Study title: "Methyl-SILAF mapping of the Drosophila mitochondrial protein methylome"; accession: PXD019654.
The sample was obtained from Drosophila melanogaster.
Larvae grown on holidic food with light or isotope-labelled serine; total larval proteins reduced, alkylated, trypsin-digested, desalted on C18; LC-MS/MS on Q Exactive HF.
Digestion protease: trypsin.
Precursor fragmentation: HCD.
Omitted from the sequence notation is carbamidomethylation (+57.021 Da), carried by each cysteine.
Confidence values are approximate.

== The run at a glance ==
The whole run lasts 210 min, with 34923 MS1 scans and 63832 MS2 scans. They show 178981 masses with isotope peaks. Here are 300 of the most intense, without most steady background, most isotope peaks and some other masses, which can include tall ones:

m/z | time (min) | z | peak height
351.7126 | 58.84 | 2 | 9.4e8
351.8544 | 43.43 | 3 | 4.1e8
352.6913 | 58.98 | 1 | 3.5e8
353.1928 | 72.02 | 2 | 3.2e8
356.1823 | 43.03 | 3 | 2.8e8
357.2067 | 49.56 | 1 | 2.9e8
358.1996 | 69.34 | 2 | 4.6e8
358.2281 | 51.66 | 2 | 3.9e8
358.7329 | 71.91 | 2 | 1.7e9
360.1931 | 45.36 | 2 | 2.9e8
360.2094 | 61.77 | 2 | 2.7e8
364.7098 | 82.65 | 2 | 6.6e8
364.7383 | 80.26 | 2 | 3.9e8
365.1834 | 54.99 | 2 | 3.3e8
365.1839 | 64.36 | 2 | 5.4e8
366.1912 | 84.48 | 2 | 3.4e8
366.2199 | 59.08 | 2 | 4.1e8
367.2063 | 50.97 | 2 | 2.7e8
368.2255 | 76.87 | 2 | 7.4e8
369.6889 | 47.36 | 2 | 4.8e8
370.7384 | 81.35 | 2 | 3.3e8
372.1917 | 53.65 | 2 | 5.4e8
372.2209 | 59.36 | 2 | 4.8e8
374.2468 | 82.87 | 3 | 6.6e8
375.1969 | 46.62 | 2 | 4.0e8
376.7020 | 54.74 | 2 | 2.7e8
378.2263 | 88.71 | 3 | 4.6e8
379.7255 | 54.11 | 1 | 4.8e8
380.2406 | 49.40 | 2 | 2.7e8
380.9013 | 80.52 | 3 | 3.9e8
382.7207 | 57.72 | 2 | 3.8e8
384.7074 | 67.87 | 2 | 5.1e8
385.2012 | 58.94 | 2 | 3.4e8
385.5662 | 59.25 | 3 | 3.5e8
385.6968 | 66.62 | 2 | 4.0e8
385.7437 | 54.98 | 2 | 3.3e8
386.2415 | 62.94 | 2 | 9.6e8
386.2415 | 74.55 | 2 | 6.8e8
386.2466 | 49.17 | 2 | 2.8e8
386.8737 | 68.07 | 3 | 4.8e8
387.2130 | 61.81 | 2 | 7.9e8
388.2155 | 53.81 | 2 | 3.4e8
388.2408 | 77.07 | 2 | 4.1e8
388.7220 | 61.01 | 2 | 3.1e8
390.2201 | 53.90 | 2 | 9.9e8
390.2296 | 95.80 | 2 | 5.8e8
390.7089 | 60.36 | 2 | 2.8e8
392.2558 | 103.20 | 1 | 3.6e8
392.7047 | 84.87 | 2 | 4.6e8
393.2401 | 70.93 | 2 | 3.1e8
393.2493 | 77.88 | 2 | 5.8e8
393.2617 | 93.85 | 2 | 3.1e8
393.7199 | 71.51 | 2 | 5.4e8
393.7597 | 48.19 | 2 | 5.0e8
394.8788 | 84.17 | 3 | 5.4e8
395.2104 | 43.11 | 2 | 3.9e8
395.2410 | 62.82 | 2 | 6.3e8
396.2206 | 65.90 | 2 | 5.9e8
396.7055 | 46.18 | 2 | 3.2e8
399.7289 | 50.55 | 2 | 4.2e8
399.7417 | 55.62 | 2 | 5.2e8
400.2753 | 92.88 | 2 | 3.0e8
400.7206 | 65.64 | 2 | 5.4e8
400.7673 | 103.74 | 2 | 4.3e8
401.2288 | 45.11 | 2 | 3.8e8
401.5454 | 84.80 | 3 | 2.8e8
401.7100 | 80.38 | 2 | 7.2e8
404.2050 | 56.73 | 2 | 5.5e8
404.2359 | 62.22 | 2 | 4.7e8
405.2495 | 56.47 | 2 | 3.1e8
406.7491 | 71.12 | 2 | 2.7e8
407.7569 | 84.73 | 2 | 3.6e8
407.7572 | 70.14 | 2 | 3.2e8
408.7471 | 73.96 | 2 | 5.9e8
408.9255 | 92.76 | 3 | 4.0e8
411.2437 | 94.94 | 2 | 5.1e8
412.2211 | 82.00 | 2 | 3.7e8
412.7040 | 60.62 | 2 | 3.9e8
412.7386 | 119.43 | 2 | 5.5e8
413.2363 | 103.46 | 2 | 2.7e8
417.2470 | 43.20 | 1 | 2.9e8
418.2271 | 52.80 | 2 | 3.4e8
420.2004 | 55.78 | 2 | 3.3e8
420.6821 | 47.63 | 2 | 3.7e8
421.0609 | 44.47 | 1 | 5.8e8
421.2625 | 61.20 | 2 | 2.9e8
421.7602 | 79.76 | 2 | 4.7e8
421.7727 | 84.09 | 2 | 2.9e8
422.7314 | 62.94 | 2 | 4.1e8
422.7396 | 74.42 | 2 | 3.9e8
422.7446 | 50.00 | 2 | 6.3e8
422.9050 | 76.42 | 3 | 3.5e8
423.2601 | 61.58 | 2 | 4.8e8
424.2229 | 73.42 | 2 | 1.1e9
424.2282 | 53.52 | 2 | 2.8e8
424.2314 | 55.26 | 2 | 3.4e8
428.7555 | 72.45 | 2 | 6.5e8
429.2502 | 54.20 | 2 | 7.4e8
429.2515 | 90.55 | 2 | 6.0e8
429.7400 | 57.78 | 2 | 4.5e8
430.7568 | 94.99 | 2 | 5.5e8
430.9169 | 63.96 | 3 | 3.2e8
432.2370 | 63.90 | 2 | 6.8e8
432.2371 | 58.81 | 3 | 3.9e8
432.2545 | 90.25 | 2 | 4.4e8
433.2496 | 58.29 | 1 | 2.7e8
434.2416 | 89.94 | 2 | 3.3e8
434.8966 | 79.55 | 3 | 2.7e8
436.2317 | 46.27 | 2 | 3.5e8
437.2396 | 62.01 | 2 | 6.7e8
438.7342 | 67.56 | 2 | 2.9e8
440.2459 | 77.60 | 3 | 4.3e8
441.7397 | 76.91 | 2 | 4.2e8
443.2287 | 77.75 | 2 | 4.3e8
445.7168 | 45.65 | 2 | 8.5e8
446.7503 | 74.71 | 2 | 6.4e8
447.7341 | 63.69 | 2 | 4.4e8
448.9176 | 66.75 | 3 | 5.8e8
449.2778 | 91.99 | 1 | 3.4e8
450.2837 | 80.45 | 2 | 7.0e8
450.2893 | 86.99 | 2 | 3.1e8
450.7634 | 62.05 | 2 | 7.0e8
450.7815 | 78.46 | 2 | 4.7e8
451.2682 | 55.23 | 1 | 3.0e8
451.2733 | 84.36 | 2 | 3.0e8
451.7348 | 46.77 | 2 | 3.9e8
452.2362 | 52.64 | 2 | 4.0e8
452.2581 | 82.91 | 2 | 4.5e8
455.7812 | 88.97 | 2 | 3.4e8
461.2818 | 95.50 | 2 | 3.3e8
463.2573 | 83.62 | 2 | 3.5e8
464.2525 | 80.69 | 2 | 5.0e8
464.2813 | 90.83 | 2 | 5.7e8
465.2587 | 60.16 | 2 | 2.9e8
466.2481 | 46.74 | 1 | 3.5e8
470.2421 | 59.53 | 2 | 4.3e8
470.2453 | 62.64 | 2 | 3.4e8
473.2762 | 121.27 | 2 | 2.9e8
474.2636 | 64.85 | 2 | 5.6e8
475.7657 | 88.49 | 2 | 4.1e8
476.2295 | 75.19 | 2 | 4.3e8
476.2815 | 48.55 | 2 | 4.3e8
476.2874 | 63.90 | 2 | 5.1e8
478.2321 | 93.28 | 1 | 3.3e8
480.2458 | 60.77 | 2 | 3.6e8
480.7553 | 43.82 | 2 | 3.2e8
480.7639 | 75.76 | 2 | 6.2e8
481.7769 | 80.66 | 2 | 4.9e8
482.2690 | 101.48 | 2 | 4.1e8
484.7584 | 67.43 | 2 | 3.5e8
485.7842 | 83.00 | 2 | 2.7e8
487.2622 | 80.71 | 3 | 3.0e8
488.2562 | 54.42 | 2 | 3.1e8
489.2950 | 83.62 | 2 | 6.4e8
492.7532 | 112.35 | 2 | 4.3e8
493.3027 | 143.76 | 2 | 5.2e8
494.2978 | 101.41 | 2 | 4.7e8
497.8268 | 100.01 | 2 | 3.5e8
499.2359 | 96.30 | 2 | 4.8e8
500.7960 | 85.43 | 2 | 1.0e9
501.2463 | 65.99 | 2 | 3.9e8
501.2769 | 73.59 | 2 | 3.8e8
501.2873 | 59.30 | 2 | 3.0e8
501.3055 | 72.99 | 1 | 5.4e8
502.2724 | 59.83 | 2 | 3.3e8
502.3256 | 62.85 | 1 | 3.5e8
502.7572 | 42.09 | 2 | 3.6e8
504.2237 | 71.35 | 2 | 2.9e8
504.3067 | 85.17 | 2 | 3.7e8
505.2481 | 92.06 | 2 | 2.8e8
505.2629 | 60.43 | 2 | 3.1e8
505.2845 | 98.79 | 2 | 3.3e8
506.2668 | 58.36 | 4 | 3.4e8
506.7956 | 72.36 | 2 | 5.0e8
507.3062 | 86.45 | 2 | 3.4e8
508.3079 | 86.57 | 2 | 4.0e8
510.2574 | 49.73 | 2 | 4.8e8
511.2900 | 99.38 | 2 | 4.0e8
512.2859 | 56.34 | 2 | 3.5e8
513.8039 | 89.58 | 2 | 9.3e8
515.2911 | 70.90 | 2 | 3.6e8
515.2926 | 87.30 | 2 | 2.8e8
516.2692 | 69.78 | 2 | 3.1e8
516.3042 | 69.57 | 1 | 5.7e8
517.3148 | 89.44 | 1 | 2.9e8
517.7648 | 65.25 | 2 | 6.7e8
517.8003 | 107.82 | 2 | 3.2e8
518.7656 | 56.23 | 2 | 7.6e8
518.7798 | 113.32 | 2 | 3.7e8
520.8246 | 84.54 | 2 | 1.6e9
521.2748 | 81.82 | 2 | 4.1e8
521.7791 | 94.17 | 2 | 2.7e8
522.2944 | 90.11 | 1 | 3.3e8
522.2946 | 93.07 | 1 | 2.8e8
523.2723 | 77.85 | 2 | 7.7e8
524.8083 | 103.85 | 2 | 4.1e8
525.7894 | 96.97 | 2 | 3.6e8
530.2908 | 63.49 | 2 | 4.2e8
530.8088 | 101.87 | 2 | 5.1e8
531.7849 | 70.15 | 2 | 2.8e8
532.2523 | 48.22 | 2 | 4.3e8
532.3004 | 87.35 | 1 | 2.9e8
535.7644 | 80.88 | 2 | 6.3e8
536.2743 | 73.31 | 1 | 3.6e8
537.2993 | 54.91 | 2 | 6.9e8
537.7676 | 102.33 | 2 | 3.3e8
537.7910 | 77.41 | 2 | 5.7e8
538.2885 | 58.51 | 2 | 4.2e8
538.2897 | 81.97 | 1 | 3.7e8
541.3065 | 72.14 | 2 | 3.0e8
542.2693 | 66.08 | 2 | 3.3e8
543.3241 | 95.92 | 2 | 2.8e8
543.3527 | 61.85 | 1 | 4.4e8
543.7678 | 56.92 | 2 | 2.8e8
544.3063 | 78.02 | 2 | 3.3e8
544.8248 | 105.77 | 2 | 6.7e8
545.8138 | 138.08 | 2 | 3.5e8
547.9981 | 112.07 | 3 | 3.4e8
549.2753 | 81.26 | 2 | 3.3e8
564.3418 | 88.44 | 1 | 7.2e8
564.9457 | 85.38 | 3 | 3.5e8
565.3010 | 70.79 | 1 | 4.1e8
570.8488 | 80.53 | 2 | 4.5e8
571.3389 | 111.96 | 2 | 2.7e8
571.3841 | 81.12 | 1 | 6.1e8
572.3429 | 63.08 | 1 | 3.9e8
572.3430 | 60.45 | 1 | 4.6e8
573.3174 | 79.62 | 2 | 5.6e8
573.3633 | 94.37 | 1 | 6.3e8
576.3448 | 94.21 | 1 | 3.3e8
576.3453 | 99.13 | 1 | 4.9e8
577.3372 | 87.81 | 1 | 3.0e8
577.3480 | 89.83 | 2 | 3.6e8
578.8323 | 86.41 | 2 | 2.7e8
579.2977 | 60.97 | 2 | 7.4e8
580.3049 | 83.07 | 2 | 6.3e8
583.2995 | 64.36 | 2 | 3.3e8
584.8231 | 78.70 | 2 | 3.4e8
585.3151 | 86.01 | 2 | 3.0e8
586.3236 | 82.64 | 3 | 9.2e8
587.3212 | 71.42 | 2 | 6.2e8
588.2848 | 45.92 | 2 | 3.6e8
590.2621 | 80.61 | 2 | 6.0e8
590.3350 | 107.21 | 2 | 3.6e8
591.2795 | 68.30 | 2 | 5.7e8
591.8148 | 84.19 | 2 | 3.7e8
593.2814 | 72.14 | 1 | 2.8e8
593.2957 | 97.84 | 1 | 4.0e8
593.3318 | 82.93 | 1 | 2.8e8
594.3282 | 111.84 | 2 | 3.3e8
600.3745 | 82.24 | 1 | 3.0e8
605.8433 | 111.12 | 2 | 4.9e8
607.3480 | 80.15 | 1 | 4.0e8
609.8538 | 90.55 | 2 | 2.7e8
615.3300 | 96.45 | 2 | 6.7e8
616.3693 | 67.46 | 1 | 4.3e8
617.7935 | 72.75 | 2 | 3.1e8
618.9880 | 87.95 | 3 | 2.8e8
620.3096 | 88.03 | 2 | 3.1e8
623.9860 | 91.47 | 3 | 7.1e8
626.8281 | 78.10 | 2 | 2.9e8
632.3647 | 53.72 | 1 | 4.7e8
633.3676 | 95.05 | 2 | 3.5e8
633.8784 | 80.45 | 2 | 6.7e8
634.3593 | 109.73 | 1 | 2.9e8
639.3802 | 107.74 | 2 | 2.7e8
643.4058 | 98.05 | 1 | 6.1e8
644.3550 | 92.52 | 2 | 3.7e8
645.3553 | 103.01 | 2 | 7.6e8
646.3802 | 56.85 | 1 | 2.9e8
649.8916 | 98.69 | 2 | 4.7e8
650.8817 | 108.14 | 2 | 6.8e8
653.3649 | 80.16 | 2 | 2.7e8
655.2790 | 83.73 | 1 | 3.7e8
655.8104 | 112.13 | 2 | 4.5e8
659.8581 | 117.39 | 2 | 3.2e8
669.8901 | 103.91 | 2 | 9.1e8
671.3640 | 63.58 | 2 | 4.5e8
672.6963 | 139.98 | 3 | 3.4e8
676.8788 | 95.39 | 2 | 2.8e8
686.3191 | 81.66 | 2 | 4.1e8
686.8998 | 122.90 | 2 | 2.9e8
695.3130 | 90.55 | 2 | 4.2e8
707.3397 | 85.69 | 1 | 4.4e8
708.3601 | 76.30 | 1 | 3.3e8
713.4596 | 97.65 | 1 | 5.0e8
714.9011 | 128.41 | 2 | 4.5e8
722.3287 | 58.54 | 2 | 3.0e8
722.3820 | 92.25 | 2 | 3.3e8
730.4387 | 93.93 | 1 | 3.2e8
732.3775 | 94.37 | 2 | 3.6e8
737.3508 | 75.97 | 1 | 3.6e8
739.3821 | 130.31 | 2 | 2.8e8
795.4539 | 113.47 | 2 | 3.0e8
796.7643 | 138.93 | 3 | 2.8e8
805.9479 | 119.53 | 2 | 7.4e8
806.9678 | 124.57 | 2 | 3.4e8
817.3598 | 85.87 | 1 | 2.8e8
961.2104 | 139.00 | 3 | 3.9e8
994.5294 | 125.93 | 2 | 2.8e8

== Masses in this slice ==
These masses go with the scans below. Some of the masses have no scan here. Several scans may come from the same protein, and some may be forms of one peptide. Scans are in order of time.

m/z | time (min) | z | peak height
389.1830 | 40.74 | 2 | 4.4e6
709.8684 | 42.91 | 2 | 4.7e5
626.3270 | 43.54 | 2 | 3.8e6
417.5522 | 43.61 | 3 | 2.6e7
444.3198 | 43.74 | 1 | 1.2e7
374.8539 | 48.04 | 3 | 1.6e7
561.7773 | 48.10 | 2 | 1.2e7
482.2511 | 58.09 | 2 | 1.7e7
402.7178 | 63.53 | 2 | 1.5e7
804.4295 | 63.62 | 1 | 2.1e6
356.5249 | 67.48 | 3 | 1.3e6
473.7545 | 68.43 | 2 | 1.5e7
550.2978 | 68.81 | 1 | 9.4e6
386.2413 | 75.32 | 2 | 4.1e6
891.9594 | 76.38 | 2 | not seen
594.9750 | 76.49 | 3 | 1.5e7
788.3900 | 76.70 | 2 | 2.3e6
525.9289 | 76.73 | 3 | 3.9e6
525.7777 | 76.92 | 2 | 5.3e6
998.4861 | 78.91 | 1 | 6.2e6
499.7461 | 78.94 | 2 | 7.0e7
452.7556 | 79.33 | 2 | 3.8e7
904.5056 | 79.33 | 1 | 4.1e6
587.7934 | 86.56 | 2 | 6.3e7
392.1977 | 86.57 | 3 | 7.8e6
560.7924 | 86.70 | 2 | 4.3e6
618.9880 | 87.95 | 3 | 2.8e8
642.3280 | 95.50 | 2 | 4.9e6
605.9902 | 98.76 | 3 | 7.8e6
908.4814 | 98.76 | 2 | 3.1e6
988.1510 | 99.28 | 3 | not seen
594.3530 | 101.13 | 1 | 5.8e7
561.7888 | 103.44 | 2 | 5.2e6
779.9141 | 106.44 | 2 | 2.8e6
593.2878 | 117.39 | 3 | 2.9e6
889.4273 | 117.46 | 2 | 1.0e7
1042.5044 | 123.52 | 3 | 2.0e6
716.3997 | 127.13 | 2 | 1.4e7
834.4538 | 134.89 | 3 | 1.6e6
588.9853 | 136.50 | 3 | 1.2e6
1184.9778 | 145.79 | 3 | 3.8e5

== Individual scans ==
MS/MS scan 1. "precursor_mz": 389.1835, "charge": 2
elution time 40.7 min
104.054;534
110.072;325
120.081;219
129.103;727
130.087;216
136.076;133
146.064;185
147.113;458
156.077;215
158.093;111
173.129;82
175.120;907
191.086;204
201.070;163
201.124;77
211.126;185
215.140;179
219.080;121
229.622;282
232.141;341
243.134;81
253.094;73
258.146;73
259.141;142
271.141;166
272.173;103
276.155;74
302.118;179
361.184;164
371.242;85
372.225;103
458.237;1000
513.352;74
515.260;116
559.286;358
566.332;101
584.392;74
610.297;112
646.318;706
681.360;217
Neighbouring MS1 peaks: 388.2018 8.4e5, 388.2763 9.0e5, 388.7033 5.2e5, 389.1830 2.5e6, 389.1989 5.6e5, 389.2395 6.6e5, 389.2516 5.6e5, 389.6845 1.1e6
Possible peptides: {"MSTPEGR": 0.99}
Ions assigned:
mz,ion
175.120,y1 +R
232.141,y2 +G
361.184,y3 +E
458.237,y4 +P
229.622,y4^2
559.286,y5 +T
646.318,y6 +S
219.080,b2 +MS
158.093,y1-NH3
271.141,y5-H2O^2
201.070,b2-H2O
302.118,b3-H2O
191.086,a2
104.054,imm. M

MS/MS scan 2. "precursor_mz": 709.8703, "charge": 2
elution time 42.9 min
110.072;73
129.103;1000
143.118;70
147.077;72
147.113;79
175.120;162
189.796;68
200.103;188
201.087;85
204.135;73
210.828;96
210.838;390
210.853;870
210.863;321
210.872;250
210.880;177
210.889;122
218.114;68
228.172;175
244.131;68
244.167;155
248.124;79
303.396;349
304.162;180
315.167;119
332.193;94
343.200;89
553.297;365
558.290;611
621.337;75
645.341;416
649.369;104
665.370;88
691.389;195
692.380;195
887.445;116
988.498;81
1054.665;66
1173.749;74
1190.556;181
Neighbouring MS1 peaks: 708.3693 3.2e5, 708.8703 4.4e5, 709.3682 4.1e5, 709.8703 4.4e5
Possible peptides: {"VKDSTETVPEQGK at M+1": 0.99}
Ions assigned:
mz,ion
147.113,y1 +K
204.135,y2 +G
332.193,y3 +Q
558.290,y5 +PE
887.445,y8 +ETV
988.498,y9 +T
1190.556,y11 +DS
228.172,b2 +VK
343.200,b3 +D
129.103,y1-H2O
315.167,y3-NH3

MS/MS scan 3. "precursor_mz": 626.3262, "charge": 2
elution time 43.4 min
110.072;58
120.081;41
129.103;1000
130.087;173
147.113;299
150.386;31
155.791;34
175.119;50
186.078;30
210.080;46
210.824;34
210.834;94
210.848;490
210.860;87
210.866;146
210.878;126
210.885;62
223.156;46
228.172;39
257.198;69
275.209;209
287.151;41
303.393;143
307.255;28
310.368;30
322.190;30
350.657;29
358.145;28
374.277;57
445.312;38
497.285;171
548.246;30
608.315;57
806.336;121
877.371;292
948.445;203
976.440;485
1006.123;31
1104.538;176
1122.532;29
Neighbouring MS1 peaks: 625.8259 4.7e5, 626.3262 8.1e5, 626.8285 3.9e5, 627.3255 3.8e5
Possible peptides: {"FRDEEEAVKK at M+1": 0.99}
Ions assigned:
mz,ion
147.113,y1 +K
275.209,y2 +K
374.277,y3 +V
445.312,y4 +A
548.246,b4
806.336,b6 +EE
877.371,b7 +A
976.440,b8 +V
1104.538,b9 +K
129.103,y1-H2O
130.087,y1-NH3
257.198,y2-H2O
287.151,b2-NH3
948.445,a8
120.081,imm. F

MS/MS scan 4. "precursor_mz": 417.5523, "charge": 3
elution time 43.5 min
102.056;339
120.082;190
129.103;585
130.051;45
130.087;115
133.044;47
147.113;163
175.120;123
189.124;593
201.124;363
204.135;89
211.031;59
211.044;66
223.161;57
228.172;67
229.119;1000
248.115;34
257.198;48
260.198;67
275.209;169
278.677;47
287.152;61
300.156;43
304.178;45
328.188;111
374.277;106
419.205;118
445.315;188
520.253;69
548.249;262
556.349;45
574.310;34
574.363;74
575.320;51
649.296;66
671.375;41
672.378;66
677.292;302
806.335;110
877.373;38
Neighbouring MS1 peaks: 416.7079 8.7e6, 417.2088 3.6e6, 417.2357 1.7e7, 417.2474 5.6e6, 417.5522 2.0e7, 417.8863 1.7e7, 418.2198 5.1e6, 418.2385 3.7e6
Possible peptides: {"FRDEEEAVKK": 0.99}
Ions assigned:
mz,ion
147.113,y1 +K
275.209,y2 +K
374.277,y3 +V
445.315,y4 +A
223.161,y4^2
574.363,y5 +E
304.178,b2 +FR
419.205,b3 +D
548.249,b4 +E
677.292,b5 +E
806.335,b6 +E
877.373,b7 +A
129.103,y1-H2O
130.087,y1-NH3
257.198,y2-H2O
556.349,y5-H2O
278.677,y5-H2O^2
287.152,b2-NH3
520.253,a4
649.296,a5
300.156,int(EAV)
102.056,imm. E
120.082,imm. F

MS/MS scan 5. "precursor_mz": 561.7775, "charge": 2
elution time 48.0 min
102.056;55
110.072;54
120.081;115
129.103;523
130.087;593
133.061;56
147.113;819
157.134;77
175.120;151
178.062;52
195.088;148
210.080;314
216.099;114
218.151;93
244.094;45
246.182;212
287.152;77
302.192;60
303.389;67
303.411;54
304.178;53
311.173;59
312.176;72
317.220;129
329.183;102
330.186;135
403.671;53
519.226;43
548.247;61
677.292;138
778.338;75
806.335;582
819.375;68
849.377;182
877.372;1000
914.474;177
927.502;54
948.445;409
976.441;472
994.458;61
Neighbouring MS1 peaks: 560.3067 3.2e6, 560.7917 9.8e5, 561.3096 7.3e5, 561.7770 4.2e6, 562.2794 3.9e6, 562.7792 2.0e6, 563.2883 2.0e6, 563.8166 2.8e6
Compared with scan 4, this peptide measures about 128.09 Da lighter. Recurring here: scan 4's b2, b4, b5, b6, b7 and y1. Moved by the same mass: that scan's y3 to 246.182 (y2 here), y4 to 317.220 (y3 here).
Possible peptides: {"FRDEEEAVK": 0.99}
Ions assigned:
mz,ion
147.113,y1 +K
246.182,y2 +V
317.220,y3 +A
819.375,y7
304.178,b2 +FR
548.247,b4 +DE
677.292,b5 +E
806.335,b6 +E
403.671,b6^2
877.372,b7 +A
976.441,b8 +V
129.103,y1-H2O
130.087,y1-NH3
287.152,b2-NH3
778.338,a6
849.377,a7
948.445,a8
102.056,imm. E
120.081,imm. F

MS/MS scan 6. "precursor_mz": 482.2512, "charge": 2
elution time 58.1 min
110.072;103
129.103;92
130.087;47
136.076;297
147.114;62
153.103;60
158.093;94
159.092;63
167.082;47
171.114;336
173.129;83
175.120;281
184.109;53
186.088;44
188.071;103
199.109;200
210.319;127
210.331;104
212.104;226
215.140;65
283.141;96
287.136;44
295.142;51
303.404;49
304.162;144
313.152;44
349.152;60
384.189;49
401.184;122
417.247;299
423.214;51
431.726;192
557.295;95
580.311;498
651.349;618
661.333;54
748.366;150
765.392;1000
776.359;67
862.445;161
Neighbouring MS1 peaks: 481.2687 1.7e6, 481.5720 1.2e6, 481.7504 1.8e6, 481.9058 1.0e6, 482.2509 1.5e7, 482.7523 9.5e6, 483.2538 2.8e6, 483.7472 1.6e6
Possible peptides: {"TPNAYIER": 0.99}
Ions assigned:
mz,ion
175.120,y1 +R
304.162,y2 +E
417.247,y3 +I
580.311,y4 +Y
651.349,y5 +A
765.392,y6 +N
862.445,y7 +P
431.726,y7^2
199.109,b2 +TP
313.152,b3 +N
384.189,b4 +A
158.093,y1-NH3
287.136,y2-NH3
748.366,y6-NH3
423.214,y7-NH3^2
295.142,b3-H2O
171.114,a2
184.109,int(PN-CO)
186.088,int(NA)
212.104,int(PN)
283.141,int(PNA)
349.152,int(NAY)
136.076,imm. Y

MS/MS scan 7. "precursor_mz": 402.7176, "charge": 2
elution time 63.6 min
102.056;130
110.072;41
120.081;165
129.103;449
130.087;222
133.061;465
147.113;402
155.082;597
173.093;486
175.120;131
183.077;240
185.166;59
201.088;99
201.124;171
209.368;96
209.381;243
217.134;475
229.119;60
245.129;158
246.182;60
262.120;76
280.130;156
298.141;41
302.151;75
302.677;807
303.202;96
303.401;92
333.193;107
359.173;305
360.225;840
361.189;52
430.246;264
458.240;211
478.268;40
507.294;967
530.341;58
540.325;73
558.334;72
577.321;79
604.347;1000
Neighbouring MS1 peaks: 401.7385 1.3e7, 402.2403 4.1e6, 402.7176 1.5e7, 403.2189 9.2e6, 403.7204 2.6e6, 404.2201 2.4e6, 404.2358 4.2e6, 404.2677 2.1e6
Possible peptides: {"EAPFGGVK": 0.99}
Ions assigned:
mz,ion
147.113,y1 +K
246.182,y2 +V
303.202,y3 +G
360.225,y4 +G
507.294,y5 +F
604.347,y6 +P
302.677,y6^2
201.088,b2 +EA
298.141,b3 +P
129.103,y1-H2O
130.087,y1-NH3
183.077,b2-H2O
280.130,b3-H2O
102.056,a1
173.093,a2
217.134,int(PF-CO)
245.129,int(PF)
262.120,int(FGG)
302.151,int(PFG)
359.173,int(PFGG)
361.189,int(FGGV)
458.240,int(PFGGV)
120.081,imm. F

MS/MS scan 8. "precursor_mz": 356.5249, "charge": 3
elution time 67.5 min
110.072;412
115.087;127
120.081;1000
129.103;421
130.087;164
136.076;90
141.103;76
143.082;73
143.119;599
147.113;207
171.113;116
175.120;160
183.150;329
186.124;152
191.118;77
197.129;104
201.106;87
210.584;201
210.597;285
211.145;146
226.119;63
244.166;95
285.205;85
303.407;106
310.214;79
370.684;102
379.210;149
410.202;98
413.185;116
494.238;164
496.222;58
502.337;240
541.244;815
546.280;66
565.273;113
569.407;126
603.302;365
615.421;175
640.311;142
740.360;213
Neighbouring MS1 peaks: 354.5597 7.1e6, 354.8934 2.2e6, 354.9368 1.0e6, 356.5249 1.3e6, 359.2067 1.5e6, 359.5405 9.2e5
Possible peptides: {"INVHGWNAR at M+1": 0.80, "something else": 0.20}
Ions assigned:
mz,ion
175.120,y1 +R
546.280,y4 +WNA
603.302,y5 +G
740.360,y6 +H
370.684,y6^2
110.072,imm. H

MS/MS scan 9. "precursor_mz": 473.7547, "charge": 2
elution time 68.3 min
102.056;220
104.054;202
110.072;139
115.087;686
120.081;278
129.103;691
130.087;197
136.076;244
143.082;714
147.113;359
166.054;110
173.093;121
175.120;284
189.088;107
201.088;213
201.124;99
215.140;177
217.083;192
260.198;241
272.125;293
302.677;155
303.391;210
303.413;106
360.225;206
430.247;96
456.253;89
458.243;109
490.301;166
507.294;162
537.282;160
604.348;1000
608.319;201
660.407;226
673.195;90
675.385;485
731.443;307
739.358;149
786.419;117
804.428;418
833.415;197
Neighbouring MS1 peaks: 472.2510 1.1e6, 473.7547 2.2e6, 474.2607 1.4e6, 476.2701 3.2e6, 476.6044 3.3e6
Against scan 7, this peptide measures about 142.07 Da heavier. Recurring here: scan 7's y1, y4, y5, y6 and y6^2.
Possible peptides: {"AAEAPFGGVK": 0.99}
Ions assigned:
mz,ion
147.113,y1 +K
360.225,y4 +GGV
507.294,y5 +F
604.348,y6 +P
302.677,y6^2
675.385,y7 +A
804.428,y8 +E
143.082,b2 +AA
272.125,b3 +E
129.103,y1-H2O
130.087,y1-NH3
786.419,y8-H2O
115.087,a2
173.093,int(AE-CO)
201.088,int(AE)
458.243,int(PFGGV)
102.056,imm. E
120.081,imm. F

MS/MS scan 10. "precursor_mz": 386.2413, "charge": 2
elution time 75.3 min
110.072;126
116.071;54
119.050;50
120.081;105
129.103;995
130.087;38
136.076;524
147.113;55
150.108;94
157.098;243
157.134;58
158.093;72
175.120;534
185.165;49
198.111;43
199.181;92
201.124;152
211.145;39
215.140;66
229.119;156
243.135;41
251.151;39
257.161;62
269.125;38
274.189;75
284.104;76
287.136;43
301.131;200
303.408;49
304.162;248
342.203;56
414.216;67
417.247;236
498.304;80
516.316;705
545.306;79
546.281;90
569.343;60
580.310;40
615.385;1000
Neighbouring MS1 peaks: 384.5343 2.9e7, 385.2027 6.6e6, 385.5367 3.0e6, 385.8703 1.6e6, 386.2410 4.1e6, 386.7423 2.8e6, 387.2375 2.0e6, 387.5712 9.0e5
Possible peptides: {"VGVVLER": 0.90}
Ions assigned:
mz,ion
175.120,y1 +R
304.162,y2 +E
417.247,y3 +L
516.316,y4 +V
615.385,y5 +V
157.098,b2 +VG
158.093,y1-NH3
287.136,y2-NH3
498.304,y4-H2O
129.103,a2
215.140,int(LE-CO)
243.135,int(LE)
342.203,int(VLE)

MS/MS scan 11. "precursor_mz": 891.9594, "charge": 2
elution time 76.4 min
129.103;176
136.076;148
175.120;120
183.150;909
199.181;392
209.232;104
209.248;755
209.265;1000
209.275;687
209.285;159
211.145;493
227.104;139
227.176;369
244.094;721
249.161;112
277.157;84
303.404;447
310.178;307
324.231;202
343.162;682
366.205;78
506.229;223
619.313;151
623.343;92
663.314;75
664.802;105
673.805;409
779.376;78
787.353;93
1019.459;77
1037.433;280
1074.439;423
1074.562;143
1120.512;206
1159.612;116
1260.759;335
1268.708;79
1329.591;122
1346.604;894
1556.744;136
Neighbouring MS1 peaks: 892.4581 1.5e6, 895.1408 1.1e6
Possible peptides: {"IIPIPETNNQTHDYK": 0.99}
Ions assigned:
mz,ion
310.178,y2 +YK
663.314,y5 +THD
1019.459,y8 +NNQ
1120.512,y9 +T
1346.604,y11 +PE
673.805,y11^2
1556.744,y13 +PI
227.176,b2 +II
324.231,b3 +P
129.103,y1-H2O
664.802,y11-H2O^2
199.181,a2
136.076,imm. Y

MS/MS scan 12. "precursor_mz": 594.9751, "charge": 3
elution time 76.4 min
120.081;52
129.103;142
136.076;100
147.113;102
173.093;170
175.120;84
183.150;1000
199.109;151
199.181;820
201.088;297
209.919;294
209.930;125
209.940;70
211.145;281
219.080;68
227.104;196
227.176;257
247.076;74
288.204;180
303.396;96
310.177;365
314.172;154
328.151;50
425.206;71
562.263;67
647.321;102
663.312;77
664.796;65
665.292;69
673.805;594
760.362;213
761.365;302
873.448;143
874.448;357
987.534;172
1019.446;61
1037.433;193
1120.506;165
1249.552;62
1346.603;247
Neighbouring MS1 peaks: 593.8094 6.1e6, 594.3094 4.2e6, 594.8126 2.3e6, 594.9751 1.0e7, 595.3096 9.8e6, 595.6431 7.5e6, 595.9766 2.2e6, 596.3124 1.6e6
Same neutral mass as scan 11, in a different charge state and at about the same time. Shared peaks include scan 11's b2, y2, y5, y9, y11 and y11^2.
Possible peptides: {"IIPIPETNNQTHDYK": 0.99}
Ions assigned:
mz,ion
147.113,y1 +K
310.177,y2 +Y
425.206,y3 +D
562.263,y4 +H
663.312,y5 +T
1120.506,y9
1249.552,y10 +E
1346.603,y11 +P
673.805,y11^2
227.176,b2 +II
129.103,y1-H2O
664.796,y11-H2O^2
665.292,y11-NH3^2
199.181,a2
328.151,int(PET)
136.076,imm. Y

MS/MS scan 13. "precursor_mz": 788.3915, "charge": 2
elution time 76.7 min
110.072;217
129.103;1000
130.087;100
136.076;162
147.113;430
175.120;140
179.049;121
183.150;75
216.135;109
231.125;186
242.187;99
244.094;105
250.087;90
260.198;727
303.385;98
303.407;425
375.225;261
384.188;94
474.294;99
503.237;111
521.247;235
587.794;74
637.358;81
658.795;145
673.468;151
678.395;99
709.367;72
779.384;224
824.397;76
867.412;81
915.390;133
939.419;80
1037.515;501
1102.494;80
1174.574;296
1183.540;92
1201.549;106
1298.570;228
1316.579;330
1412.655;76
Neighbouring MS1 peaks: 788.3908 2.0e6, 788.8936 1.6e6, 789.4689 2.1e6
Possible peptides: {"EGSKHGIDDYVDIK": 0.99}
Ions assigned:
mz,ion
147.113,y1 +K
260.198,y2 +I
375.225,y3 +D
474.294,y4 +V
637.358,y5 +Y
867.412,y7 +DD
1037.515,y9 +GI
1174.574,y10 +H
587.794,y10^2
709.367,b7
824.397,b8 +D
939.419,b9 +D
1102.494,b10 +Y
1201.549,b11 +V
1316.579,b12 +D
658.795,b12^2
129.103,y1-H2O
130.087,y1-NH3
242.187,y2-H2O
384.188,b4-H2O
521.247,b5-H2O
1183.540,b11-H2O
1298.570,b12-H2O
779.384,precursor-H2O^2
216.135,int(SK)
110.072,imm. H
136.076,imm. Y

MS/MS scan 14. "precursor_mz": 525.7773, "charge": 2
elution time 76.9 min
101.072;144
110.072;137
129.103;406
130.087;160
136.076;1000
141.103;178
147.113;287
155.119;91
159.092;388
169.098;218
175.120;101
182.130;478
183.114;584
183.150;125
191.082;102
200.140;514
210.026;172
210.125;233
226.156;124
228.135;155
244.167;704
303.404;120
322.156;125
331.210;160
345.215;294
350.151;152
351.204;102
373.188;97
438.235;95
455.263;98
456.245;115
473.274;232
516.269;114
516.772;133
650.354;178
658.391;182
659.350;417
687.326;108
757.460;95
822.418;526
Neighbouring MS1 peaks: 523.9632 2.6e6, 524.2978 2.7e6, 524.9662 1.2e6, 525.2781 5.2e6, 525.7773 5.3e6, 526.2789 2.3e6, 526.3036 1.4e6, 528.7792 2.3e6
Possible peptides: {"QVYWQTPK at M+1": 0.99}
Ions assigned:
mz,ion
147.113,y1 +K
244.167,y2 +P
345.215,y3 +T
473.274,y4 +Q
659.350,y5 +W
822.418,y6 +Y
228.135,b2 +QV
129.103,y1-H2O
130.087,y1-NH3
226.156,y2-H2O
455.263,y4-H2O
456.245,y4-NH3
210.125,b2-H2O
373.188,b3-H2O
687.326,b5-H2O
101.072,a1
200.140,a2
516.269,precursor-H2O^2
322.156,int(YW-CO)
350.151,int(YW)
136.076,imm. Y
159.092,imm. W
516.772,precursor-H2O^2 isotope

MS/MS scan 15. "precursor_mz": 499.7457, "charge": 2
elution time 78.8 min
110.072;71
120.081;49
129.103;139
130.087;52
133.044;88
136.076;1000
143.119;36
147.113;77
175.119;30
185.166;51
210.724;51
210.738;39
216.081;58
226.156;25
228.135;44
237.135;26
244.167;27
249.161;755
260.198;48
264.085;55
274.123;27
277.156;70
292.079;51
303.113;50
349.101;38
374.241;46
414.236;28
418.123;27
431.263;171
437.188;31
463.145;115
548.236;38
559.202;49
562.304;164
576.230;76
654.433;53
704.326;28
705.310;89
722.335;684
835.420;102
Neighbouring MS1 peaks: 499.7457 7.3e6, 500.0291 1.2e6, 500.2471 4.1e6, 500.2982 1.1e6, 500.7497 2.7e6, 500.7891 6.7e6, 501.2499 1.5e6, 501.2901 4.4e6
Possible peptides: {"YICMGNLK": 0.99}
Ions assigned:
mz,ion
147.113,y1 +K
260.198,y2 +L
374.241,y3 +N
431.263,y4 +G
562.304,y5 +M
722.335,y6 +C
835.420,y7 +I
277.156,b2 +YI
437.188,b3 +C
129.103,y1-H2O
130.087,y1-NH3
414.236,y4-NH3
705.310,y6-NH3
249.161,a2
228.135,int(NL)
264.085,int(CM-CO)
274.123,int(IC)
292.079,int(CM)
303.113,int(MGN)
349.101,int(CMG)
463.145,int(CMGN)
133.044,imm. C(cam)
136.076,imm. Y

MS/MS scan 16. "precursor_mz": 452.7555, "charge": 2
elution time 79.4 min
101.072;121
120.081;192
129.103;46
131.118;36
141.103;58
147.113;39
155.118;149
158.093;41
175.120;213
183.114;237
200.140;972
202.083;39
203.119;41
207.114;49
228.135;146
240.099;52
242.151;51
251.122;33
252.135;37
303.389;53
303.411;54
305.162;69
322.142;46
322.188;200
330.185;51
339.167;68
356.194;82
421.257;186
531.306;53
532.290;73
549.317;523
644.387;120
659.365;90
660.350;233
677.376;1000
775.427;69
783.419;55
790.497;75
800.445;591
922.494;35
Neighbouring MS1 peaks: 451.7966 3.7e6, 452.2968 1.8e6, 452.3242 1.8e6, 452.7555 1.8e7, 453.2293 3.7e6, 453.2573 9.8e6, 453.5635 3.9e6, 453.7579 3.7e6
Possible peptides: {"NLQQVFR": 0.99}
Ions assigned:
mz,ion
175.120,y1 +R
322.188,y2 +F
421.257,y3 +V
549.317,y4 +Q
677.376,y5 +Q
228.135,b2 +NL
356.194,b3 +Q
158.093,y1-NH3
305.162,y2-NH3
531.306,y4-H2O
532.290,y4-NH3
660.350,y5-NH3
339.167,b3-NH3
200.140,a2
242.151,int(LQ)
101.072,imm. Q
120.081,imm. F

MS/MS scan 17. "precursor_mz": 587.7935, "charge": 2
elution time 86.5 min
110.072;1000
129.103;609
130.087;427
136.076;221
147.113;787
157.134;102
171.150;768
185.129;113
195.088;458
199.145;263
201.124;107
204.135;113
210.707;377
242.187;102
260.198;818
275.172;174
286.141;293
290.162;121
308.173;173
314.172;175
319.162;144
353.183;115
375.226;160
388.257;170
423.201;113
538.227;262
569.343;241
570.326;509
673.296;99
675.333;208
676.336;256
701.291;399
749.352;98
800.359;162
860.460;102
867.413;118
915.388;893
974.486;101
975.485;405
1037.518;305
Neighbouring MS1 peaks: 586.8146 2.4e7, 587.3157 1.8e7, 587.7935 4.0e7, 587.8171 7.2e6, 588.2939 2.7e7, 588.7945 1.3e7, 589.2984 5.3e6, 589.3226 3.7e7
Relative to scan 13, the neutral mass is about 401.20 Da lighter. Shared peaks include scan 13's y1, y2, y3, y7 and y9. Shifted by that mass: that scan's b7 to 308.173 (b3 here), b8 to 423.201 (b4 here), b9 to 538.227 (b5 here), b10 to 701.291 (b6 here), b11 to 800.359 (b7 here).
Possible peptides: {"HGIDDYVDIK": 0.99}
Ions assigned:
mz,ion
147.113,y1 +K
260.198,y2 +I
375.226,y3 +D
867.413,y7
1037.518,y9 +GI
195.088,b2 +HG
308.173,b3 +I
423.201,b4 +D
538.227,b5 +D
701.291,b6 +Y
800.359,b7 +V
915.388,b8 +D
129.103,y1-H2O
130.087,y1-NH3
242.187,y2-H2O
290.162,b3-H2O
673.296,a6
286.141,int(GID)
110.072,imm. H
136.076,imm. Y

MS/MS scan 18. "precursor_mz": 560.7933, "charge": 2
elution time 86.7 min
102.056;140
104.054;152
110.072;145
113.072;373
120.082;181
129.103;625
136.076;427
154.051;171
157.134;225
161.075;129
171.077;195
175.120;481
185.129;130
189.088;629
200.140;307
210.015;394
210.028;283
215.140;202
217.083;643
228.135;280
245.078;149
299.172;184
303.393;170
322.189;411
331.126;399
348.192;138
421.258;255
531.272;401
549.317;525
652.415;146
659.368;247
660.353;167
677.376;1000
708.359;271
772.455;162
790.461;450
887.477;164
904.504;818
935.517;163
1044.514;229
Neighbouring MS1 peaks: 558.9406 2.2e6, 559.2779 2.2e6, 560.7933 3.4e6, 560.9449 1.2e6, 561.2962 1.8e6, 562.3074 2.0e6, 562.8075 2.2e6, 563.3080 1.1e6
Relative to scan 16, the neutral mass is about 216.08 Da heavier. The peaks in common include scan 16's y1, y2, y3, y4 and y5.
Possible peptides: {"SENLQQVFR": 0.99}
Ions assigned:
mz,ion
175.120,y1 +R
322.189,y2 +F
421.258,y3 +V
549.317,y4 +Q
677.376,y5 +Q
790.461,y6 +L
904.504,y7 +N
217.083,b2 +SE
331.126,b3 +N
660.353,y5-NH3
887.477,y7-NH3
189.088,a2
200.140,int(NL-CO)
228.135,int(NL)
102.056,imm. E
120.082,imm. F

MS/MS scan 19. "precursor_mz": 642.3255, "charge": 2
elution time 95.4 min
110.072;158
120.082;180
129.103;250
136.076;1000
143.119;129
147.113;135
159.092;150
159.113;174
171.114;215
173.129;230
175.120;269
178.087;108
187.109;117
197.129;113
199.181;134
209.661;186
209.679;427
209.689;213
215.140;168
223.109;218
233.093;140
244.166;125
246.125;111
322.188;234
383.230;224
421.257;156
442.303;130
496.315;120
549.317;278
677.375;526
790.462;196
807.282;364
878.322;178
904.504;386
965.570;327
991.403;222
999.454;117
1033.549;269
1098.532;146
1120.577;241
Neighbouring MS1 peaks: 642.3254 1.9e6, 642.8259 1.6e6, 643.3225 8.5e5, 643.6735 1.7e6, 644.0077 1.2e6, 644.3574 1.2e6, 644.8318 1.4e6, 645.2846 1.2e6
Relative to scan 18, this peptide measures about 163.06 Da heavier. The peaks in common include that scan's y1, y2, y3, y4, y5, y6 and y7.
Possible peptides: {"YSENLQQVFR": 0.99}
Ions assigned:
mz,ion
175.120,y1 +R
322.188,y2 +F
421.257,y3 +V
549.317,y4 +Q
677.375,y5 +Q
790.462,y6 +L
904.504,y7 +N
1033.549,y8 +E
1120.577,y9 +S
233.093,b2-H2O
223.109,a2
120.082,imm. F
136.076,imm. Y

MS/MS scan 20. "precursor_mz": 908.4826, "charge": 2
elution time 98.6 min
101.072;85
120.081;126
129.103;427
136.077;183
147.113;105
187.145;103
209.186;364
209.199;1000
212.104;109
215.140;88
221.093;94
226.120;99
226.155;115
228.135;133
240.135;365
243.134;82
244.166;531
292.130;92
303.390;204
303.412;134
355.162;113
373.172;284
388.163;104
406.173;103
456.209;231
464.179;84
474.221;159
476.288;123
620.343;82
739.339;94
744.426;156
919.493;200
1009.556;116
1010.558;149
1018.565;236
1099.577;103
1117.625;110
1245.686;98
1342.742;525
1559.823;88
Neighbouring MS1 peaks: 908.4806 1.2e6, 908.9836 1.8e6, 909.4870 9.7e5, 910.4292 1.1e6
Possible peptides: {"EKDTPGAVVGEITFQPK": 0.99}
Ions assigned:
mz,ion
147.113,y1 +K
244.166,y2 +P
620.343,y5 +TFQ
919.493,y8 +GEI
1018.565,y9 +V
1117.625,y10 +V
1245.686,y12 +GA
1342.742,y13 +P
373.172,b3 +EKD
474.221,b4 +T
129.103,y1-H2O
226.155,y2-H2O
240.135,b2-H2O
355.162,b3-H2O
456.209,b4-H2O
187.145,int(IT-CO)
215.140,int(IT)
226.120,int(QP)
228.135,int(GAV)
243.134,int(EI)
101.072,imm. Q
120.081,imm. F

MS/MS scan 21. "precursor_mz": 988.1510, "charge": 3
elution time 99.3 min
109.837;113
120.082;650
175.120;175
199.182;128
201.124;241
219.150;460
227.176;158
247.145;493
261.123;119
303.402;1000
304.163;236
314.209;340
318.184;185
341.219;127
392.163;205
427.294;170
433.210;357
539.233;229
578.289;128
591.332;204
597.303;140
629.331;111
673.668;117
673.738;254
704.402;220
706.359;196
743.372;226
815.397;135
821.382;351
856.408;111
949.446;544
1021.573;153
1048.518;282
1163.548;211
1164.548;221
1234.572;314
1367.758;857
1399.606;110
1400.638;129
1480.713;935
Possible peptides: not identified

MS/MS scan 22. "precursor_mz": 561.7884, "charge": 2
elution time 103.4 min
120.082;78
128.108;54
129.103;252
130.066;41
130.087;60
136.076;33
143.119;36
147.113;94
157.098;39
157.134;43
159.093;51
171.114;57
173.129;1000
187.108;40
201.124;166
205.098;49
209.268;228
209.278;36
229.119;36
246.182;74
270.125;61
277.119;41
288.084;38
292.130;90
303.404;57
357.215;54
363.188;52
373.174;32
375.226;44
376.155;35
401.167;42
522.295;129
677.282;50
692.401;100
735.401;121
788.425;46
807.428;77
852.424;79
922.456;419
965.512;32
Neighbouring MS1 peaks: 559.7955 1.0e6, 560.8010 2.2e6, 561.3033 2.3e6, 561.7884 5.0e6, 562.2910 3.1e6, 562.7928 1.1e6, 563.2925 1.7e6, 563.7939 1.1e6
Possible peptides: {"SIDDGIFEVK": 0.99}
Ions assigned:
mz,ion
147.113,y1 +K
246.182,y2 +V
375.226,y3 +E
522.295,y4 +F
692.401,y6 +GI
807.428,y7 +D
922.456,y8 +D
201.124,b2 +SI
129.103,y1-H2O
130.087,y1-NH3
357.215,y3-H2O
173.129,a2
143.119,int(GI-CO)
171.114,int(GI)
229.119,int(ID)
277.119,int(FE)
288.084,int(DDG)
401.167,int(IDDG)
120.082,imm. F

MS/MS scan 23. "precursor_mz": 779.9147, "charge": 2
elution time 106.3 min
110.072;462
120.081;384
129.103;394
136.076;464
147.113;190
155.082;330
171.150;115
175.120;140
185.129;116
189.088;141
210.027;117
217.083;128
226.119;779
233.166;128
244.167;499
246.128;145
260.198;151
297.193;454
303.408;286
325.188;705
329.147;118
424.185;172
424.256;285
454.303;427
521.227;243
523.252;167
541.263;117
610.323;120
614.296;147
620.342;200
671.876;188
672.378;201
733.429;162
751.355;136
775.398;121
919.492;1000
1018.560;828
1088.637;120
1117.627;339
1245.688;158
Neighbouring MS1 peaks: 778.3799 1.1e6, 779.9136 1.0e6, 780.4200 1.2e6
Relative to scan 20, the neutral mass is about 257.14 Da lighter. Recurring here: scan 20's y1, y2, y5, y8, y9, y10 and y12. Shifted by that mass: scan 20's b4 to 217.083 (b2 here).
Possible peptides: {"DTPGAVVGEITFQPK": 0.99}
Ions assigned:
mz,ion
147.113,y1 +K
244.167,y2 +P
620.342,y5 +TFQ
733.429,y6 +I
919.492,y8 +GE
1018.560,y9 +V
1117.627,y10 +V
1245.688,y12 +GA
671.876,y13^2 +P
217.083,b2 +DT
541.263,b6
129.103,y1-H2O
424.185,b5-H2O
523.252,b6-H2O
189.088,a2
155.082,int(PG)
226.119,int(QP)
325.188,int(PGAV)
424.256,int(PGAVV)
120.081,imm. F
672.378,y13^2 isotope

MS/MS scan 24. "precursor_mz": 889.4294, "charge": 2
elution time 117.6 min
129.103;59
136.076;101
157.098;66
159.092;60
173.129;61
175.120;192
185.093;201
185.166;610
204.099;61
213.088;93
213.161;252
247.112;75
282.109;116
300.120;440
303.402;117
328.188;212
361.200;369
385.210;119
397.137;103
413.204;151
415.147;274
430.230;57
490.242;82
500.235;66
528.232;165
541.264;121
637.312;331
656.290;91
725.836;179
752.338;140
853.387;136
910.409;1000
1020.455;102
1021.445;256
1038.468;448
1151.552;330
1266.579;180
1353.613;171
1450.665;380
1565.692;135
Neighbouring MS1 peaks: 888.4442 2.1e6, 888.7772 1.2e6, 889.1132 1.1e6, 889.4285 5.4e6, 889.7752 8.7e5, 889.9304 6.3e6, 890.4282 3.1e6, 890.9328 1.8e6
Possible peptides: {"LVDPSDLQGTDFEWR": 0.99}
Ions assigned:
mz,ion
175.120,y1 +R
361.200,y2 +W
490.242,y3 +E
637.312,y4 +F
752.338,y5 +D
853.387,y6 +T
910.409,y7 +G
1038.468,y8 +Q
1151.552,y9 +L
1266.579,y10 +D
1353.613,y11 +S
1450.665,y12 +P
725.836,y12^2
1565.692,y13 +D
213.161,b2 +LV
328.188,b3 +D
1020.455,y8-H2O
1021.445,y8-NH3
185.166,a2
157.098,int(PS-CO)
185.093,int(PS)
213.088,int(DP)
282.109,int(DPS-H2O)
300.120,int(DPS)
413.204,int(PSDL)
415.147,int(DPSD)
541.264,int(PSDLQ)
159.092,imm. W

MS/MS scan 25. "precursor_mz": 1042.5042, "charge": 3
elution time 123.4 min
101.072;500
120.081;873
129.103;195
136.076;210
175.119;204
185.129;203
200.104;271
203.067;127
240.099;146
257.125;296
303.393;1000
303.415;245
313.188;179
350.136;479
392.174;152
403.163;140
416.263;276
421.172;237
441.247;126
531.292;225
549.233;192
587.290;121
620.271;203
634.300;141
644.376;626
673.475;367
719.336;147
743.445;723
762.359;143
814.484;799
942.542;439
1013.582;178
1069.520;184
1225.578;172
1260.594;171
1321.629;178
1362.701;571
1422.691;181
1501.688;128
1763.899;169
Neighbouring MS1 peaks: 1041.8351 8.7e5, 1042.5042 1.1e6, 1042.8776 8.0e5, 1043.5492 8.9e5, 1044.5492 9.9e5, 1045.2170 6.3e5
Possible peptides: unidentified

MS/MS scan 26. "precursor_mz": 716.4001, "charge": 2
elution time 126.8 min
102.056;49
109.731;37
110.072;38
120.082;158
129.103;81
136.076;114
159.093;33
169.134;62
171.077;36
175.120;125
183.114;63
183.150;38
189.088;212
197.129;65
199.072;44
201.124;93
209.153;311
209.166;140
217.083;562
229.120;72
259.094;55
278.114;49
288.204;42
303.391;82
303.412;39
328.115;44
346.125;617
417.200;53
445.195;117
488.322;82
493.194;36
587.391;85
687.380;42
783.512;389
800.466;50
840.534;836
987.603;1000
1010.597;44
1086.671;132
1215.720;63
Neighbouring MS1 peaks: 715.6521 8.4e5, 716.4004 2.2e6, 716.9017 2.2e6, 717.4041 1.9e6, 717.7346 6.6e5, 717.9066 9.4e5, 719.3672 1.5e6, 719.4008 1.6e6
Possible peptides: {"SEEVFGPVVSIIR": 0.99}
Ions assigned:
mz,ion
175.120,y1 +R
288.204,y2 +I
488.322,y4 +SI
587.391,y5 +V
783.512,y7 +PV
840.534,y8 +G
987.603,y9 +F
1086.671,y10 +V
1215.720,y11 +E
217.083,b2 +SE
346.125,b3 +E
445.195,b4 +V
199.072,b2-H2O
328.115,b3-H2O
189.088,a2
417.200,a4
169.134,int(PV-CO)
183.114,int(SI-H2O)
197.129,int(PV)
201.124,int(SI)
229.120,int(EV)
259.094,int(EE)
102.056,imm. E
120.082,imm. F

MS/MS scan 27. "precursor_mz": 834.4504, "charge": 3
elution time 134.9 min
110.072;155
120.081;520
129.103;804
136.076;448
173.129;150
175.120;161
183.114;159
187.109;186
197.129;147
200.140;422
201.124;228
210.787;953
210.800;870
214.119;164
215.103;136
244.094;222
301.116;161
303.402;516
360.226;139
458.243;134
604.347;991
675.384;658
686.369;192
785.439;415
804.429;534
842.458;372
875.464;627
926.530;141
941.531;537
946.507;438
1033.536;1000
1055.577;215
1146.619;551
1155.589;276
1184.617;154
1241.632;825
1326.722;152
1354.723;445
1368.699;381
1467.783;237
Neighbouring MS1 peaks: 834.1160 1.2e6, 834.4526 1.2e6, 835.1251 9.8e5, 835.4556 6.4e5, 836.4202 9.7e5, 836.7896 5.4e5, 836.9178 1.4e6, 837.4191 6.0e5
Possible peptides: {"RLEVGMVGVNEGIISAAEAPFGGVK at M+1": 0.99}
Ions assigned:
mz,ion
360.226,y4
604.347,y6 +PF
675.384,y7 +A
804.429,y8 +E
875.464,y9 +A
946.507,y10 +A
1033.536,y11 +S
1146.619,y12 +I
686.369,b6
785.439,b7 +V
842.458,b8 +G
941.531,b9 +V
1055.577,b10 +N
1184.617,b11 +E
1241.632,b12 +G
1354.723,b13 +I
129.103,y1-H2O
1326.722,a13
173.129,int(IS-CO)
183.114,int(IS-H2O)
201.124,int(IS)
214.119,int(VN)
244.094,int(NE)
301.116,int(NEG)
458.243,int(PFGGV)
120.081,imm. F

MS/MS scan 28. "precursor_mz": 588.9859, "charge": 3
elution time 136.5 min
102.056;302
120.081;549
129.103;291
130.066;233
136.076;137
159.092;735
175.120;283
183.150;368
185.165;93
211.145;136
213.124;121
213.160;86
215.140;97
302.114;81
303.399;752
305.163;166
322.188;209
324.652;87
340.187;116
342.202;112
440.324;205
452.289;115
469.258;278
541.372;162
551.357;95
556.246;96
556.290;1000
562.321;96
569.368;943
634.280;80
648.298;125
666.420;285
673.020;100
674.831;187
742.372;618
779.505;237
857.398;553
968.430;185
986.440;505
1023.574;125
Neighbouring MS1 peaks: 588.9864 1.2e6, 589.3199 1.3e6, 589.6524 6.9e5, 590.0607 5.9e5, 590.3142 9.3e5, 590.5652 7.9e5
Possible peptides: {"KVLVEPIEDWSFFR": 0.99}
Ions assigned:
mz,ion
175.120,y1 +R
322.188,y2 +F
469.258,y3 +F
556.290,y4 +S
742.372,y5 +W
857.398,y6 +D
986.440,y7 +E
440.324,b4
569.368,b5 +E
666.420,b6 +P
779.505,b7 +I
1023.574,b9 +ED
305.163,y2-NH3
968.430,y7-H2O
211.145,b2-NH3
551.357,b5-H2O
541.372,a5
185.165,int(VL-CO)
213.160,int(VL)
302.114,int(DW)
340.187,int(EPI)
342.202,int(LVE)
102.056,imm. E
120.081,imm. F
159.092,imm. W

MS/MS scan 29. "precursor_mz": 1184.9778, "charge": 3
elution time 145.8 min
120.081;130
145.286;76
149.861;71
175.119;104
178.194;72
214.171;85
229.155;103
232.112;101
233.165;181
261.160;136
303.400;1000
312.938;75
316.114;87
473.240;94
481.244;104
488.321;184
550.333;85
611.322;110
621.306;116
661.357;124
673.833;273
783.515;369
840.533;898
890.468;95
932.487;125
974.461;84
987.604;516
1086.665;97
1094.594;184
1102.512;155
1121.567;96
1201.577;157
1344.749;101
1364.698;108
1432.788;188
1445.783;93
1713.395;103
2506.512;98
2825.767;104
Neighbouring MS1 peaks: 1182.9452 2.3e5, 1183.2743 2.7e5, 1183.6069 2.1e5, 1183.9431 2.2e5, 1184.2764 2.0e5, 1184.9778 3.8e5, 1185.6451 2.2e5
Possible peptides: {"GSLFYAPTIVTDVPPSAQLYSEEVFGPVVSIIR at M+1": 0.90}
Ions assigned:
mz,ion
175.119,y1 +R
488.321,y4 +SII
783.515,y7 +PVV
840.533,y8 +G
987.604,y9 +F
1086.665,y10 +V
1344.749,y12 +EE
1094.594,y20^2
1364.698,b13
621.306,b6-H2O
932.487,b9-H2O
233.165,int(LF-CO)
261.160,int(LF)
481.244,int(PPSAQ)
120.081,imm. F

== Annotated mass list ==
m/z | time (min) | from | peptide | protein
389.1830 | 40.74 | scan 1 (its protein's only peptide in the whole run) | MSTPEGR | mRpL34 (rests on one peptide)
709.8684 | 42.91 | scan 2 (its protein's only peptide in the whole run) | VKDSTETVPEQGK at M+1 | NOL1/NOP2/Sun domain family member 4 (Q9VPX3) (rests on one peptide)
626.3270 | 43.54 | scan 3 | FRDEEEAVKK at M+1 | Ssadh
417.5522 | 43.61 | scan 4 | FRDEEEAVKK | Ssadh
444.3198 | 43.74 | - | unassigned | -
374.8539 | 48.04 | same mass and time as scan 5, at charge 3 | FRDEEEAVK | Ssadh
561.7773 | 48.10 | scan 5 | FRDEEEAVK | Ssadh
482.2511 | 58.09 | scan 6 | TPNAYIER | mRpL24
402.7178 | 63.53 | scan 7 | EAPFGGVK | Ssadh
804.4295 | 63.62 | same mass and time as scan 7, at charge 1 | EAPFGGVK | Ssadh
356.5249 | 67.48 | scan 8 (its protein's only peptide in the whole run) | INVHGWNAR at M+1 (uncertain) | mRpL34, if the peptide is right (rests on one peptide)
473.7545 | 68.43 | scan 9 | AAEAPFGGVK | Ssadh
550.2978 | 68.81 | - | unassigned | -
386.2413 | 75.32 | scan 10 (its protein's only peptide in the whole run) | VGVVLER | ida-RA (rests on one peptide)
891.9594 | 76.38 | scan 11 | IIPIPETNNQTHDYK | mRpL24
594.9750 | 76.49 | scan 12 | IIPIPETNNQTHDYK | mRpL24
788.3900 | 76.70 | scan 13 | EGSKHGIDDYVDIK | Ssadh
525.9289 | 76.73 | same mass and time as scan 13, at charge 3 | EGSKHGIDDYVDIK | Ssadh
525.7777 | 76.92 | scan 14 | QVYWQTPK at M+1 | mRpL24
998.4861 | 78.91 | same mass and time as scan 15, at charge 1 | YICMGNLK | Ssadh
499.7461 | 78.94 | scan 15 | YICMGNLK | Ssadh
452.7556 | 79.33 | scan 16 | NLQQVFR | Ssadh
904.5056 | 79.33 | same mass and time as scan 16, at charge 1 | NLQQVFR | Ssadh
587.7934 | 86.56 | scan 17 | HGIDDYVDIK | Ssadh
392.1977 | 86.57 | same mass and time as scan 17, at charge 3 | HGIDDYVDIK | Ssadh
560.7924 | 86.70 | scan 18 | SENLQQVFR | Ssadh
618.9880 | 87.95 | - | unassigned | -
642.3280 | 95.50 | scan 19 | YSENLQQVFR | Ssadh
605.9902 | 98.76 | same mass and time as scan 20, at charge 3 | EKDTPGAVVGEITFQPK | mRpL24
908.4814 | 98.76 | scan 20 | EKDTPGAVVGEITFQPK | mRpL24
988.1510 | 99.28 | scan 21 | unassigned | -
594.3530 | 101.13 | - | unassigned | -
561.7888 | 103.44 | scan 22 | SIDDGIFEVK | Hsc70-4
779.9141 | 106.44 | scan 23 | DTPGAVVGEITFQPK | mRpL24
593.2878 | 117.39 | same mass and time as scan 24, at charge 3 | LVDPSDLQGTDFEWR | mRpL24
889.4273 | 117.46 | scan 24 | LVDPSDLQGTDFEWR | mRpL24
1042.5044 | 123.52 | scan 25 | unassigned | -
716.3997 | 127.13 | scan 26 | SEEVFGPVVSIIR | Ssadh
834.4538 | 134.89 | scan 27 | RLEVGMVGVNEGIISAAEAPFGGVK at M+1 | Ssadh
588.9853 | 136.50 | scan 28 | KVLVEPIEDWSFFR | mRpL24
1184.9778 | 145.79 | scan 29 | GSLFYAPTIVTDVPPSAQLYSEEVFGPVVSIIR at M+1 | Ssadh

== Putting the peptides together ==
- Scans 3, 4, 5, 7, 9, 13, 15, 16, 17, 18, 19, 26, 27 and 29: 13 peptides of Succinate-semialdehyde dehydrogenase (Ssadh, Q9VBP6). These scans cover residues 387-429, 442-451, 455-479 and 486-507 of its 509 residues.
- Scans 6, 11, 12, 14, 20, 23, 24 and 28: 7 peptides of Large ribosomal subunit protein uL24m (mRpL24, Q9VMY1). These scans cover residues 28-35, 73-86, 151-165 and 182-221 of its 247 residues.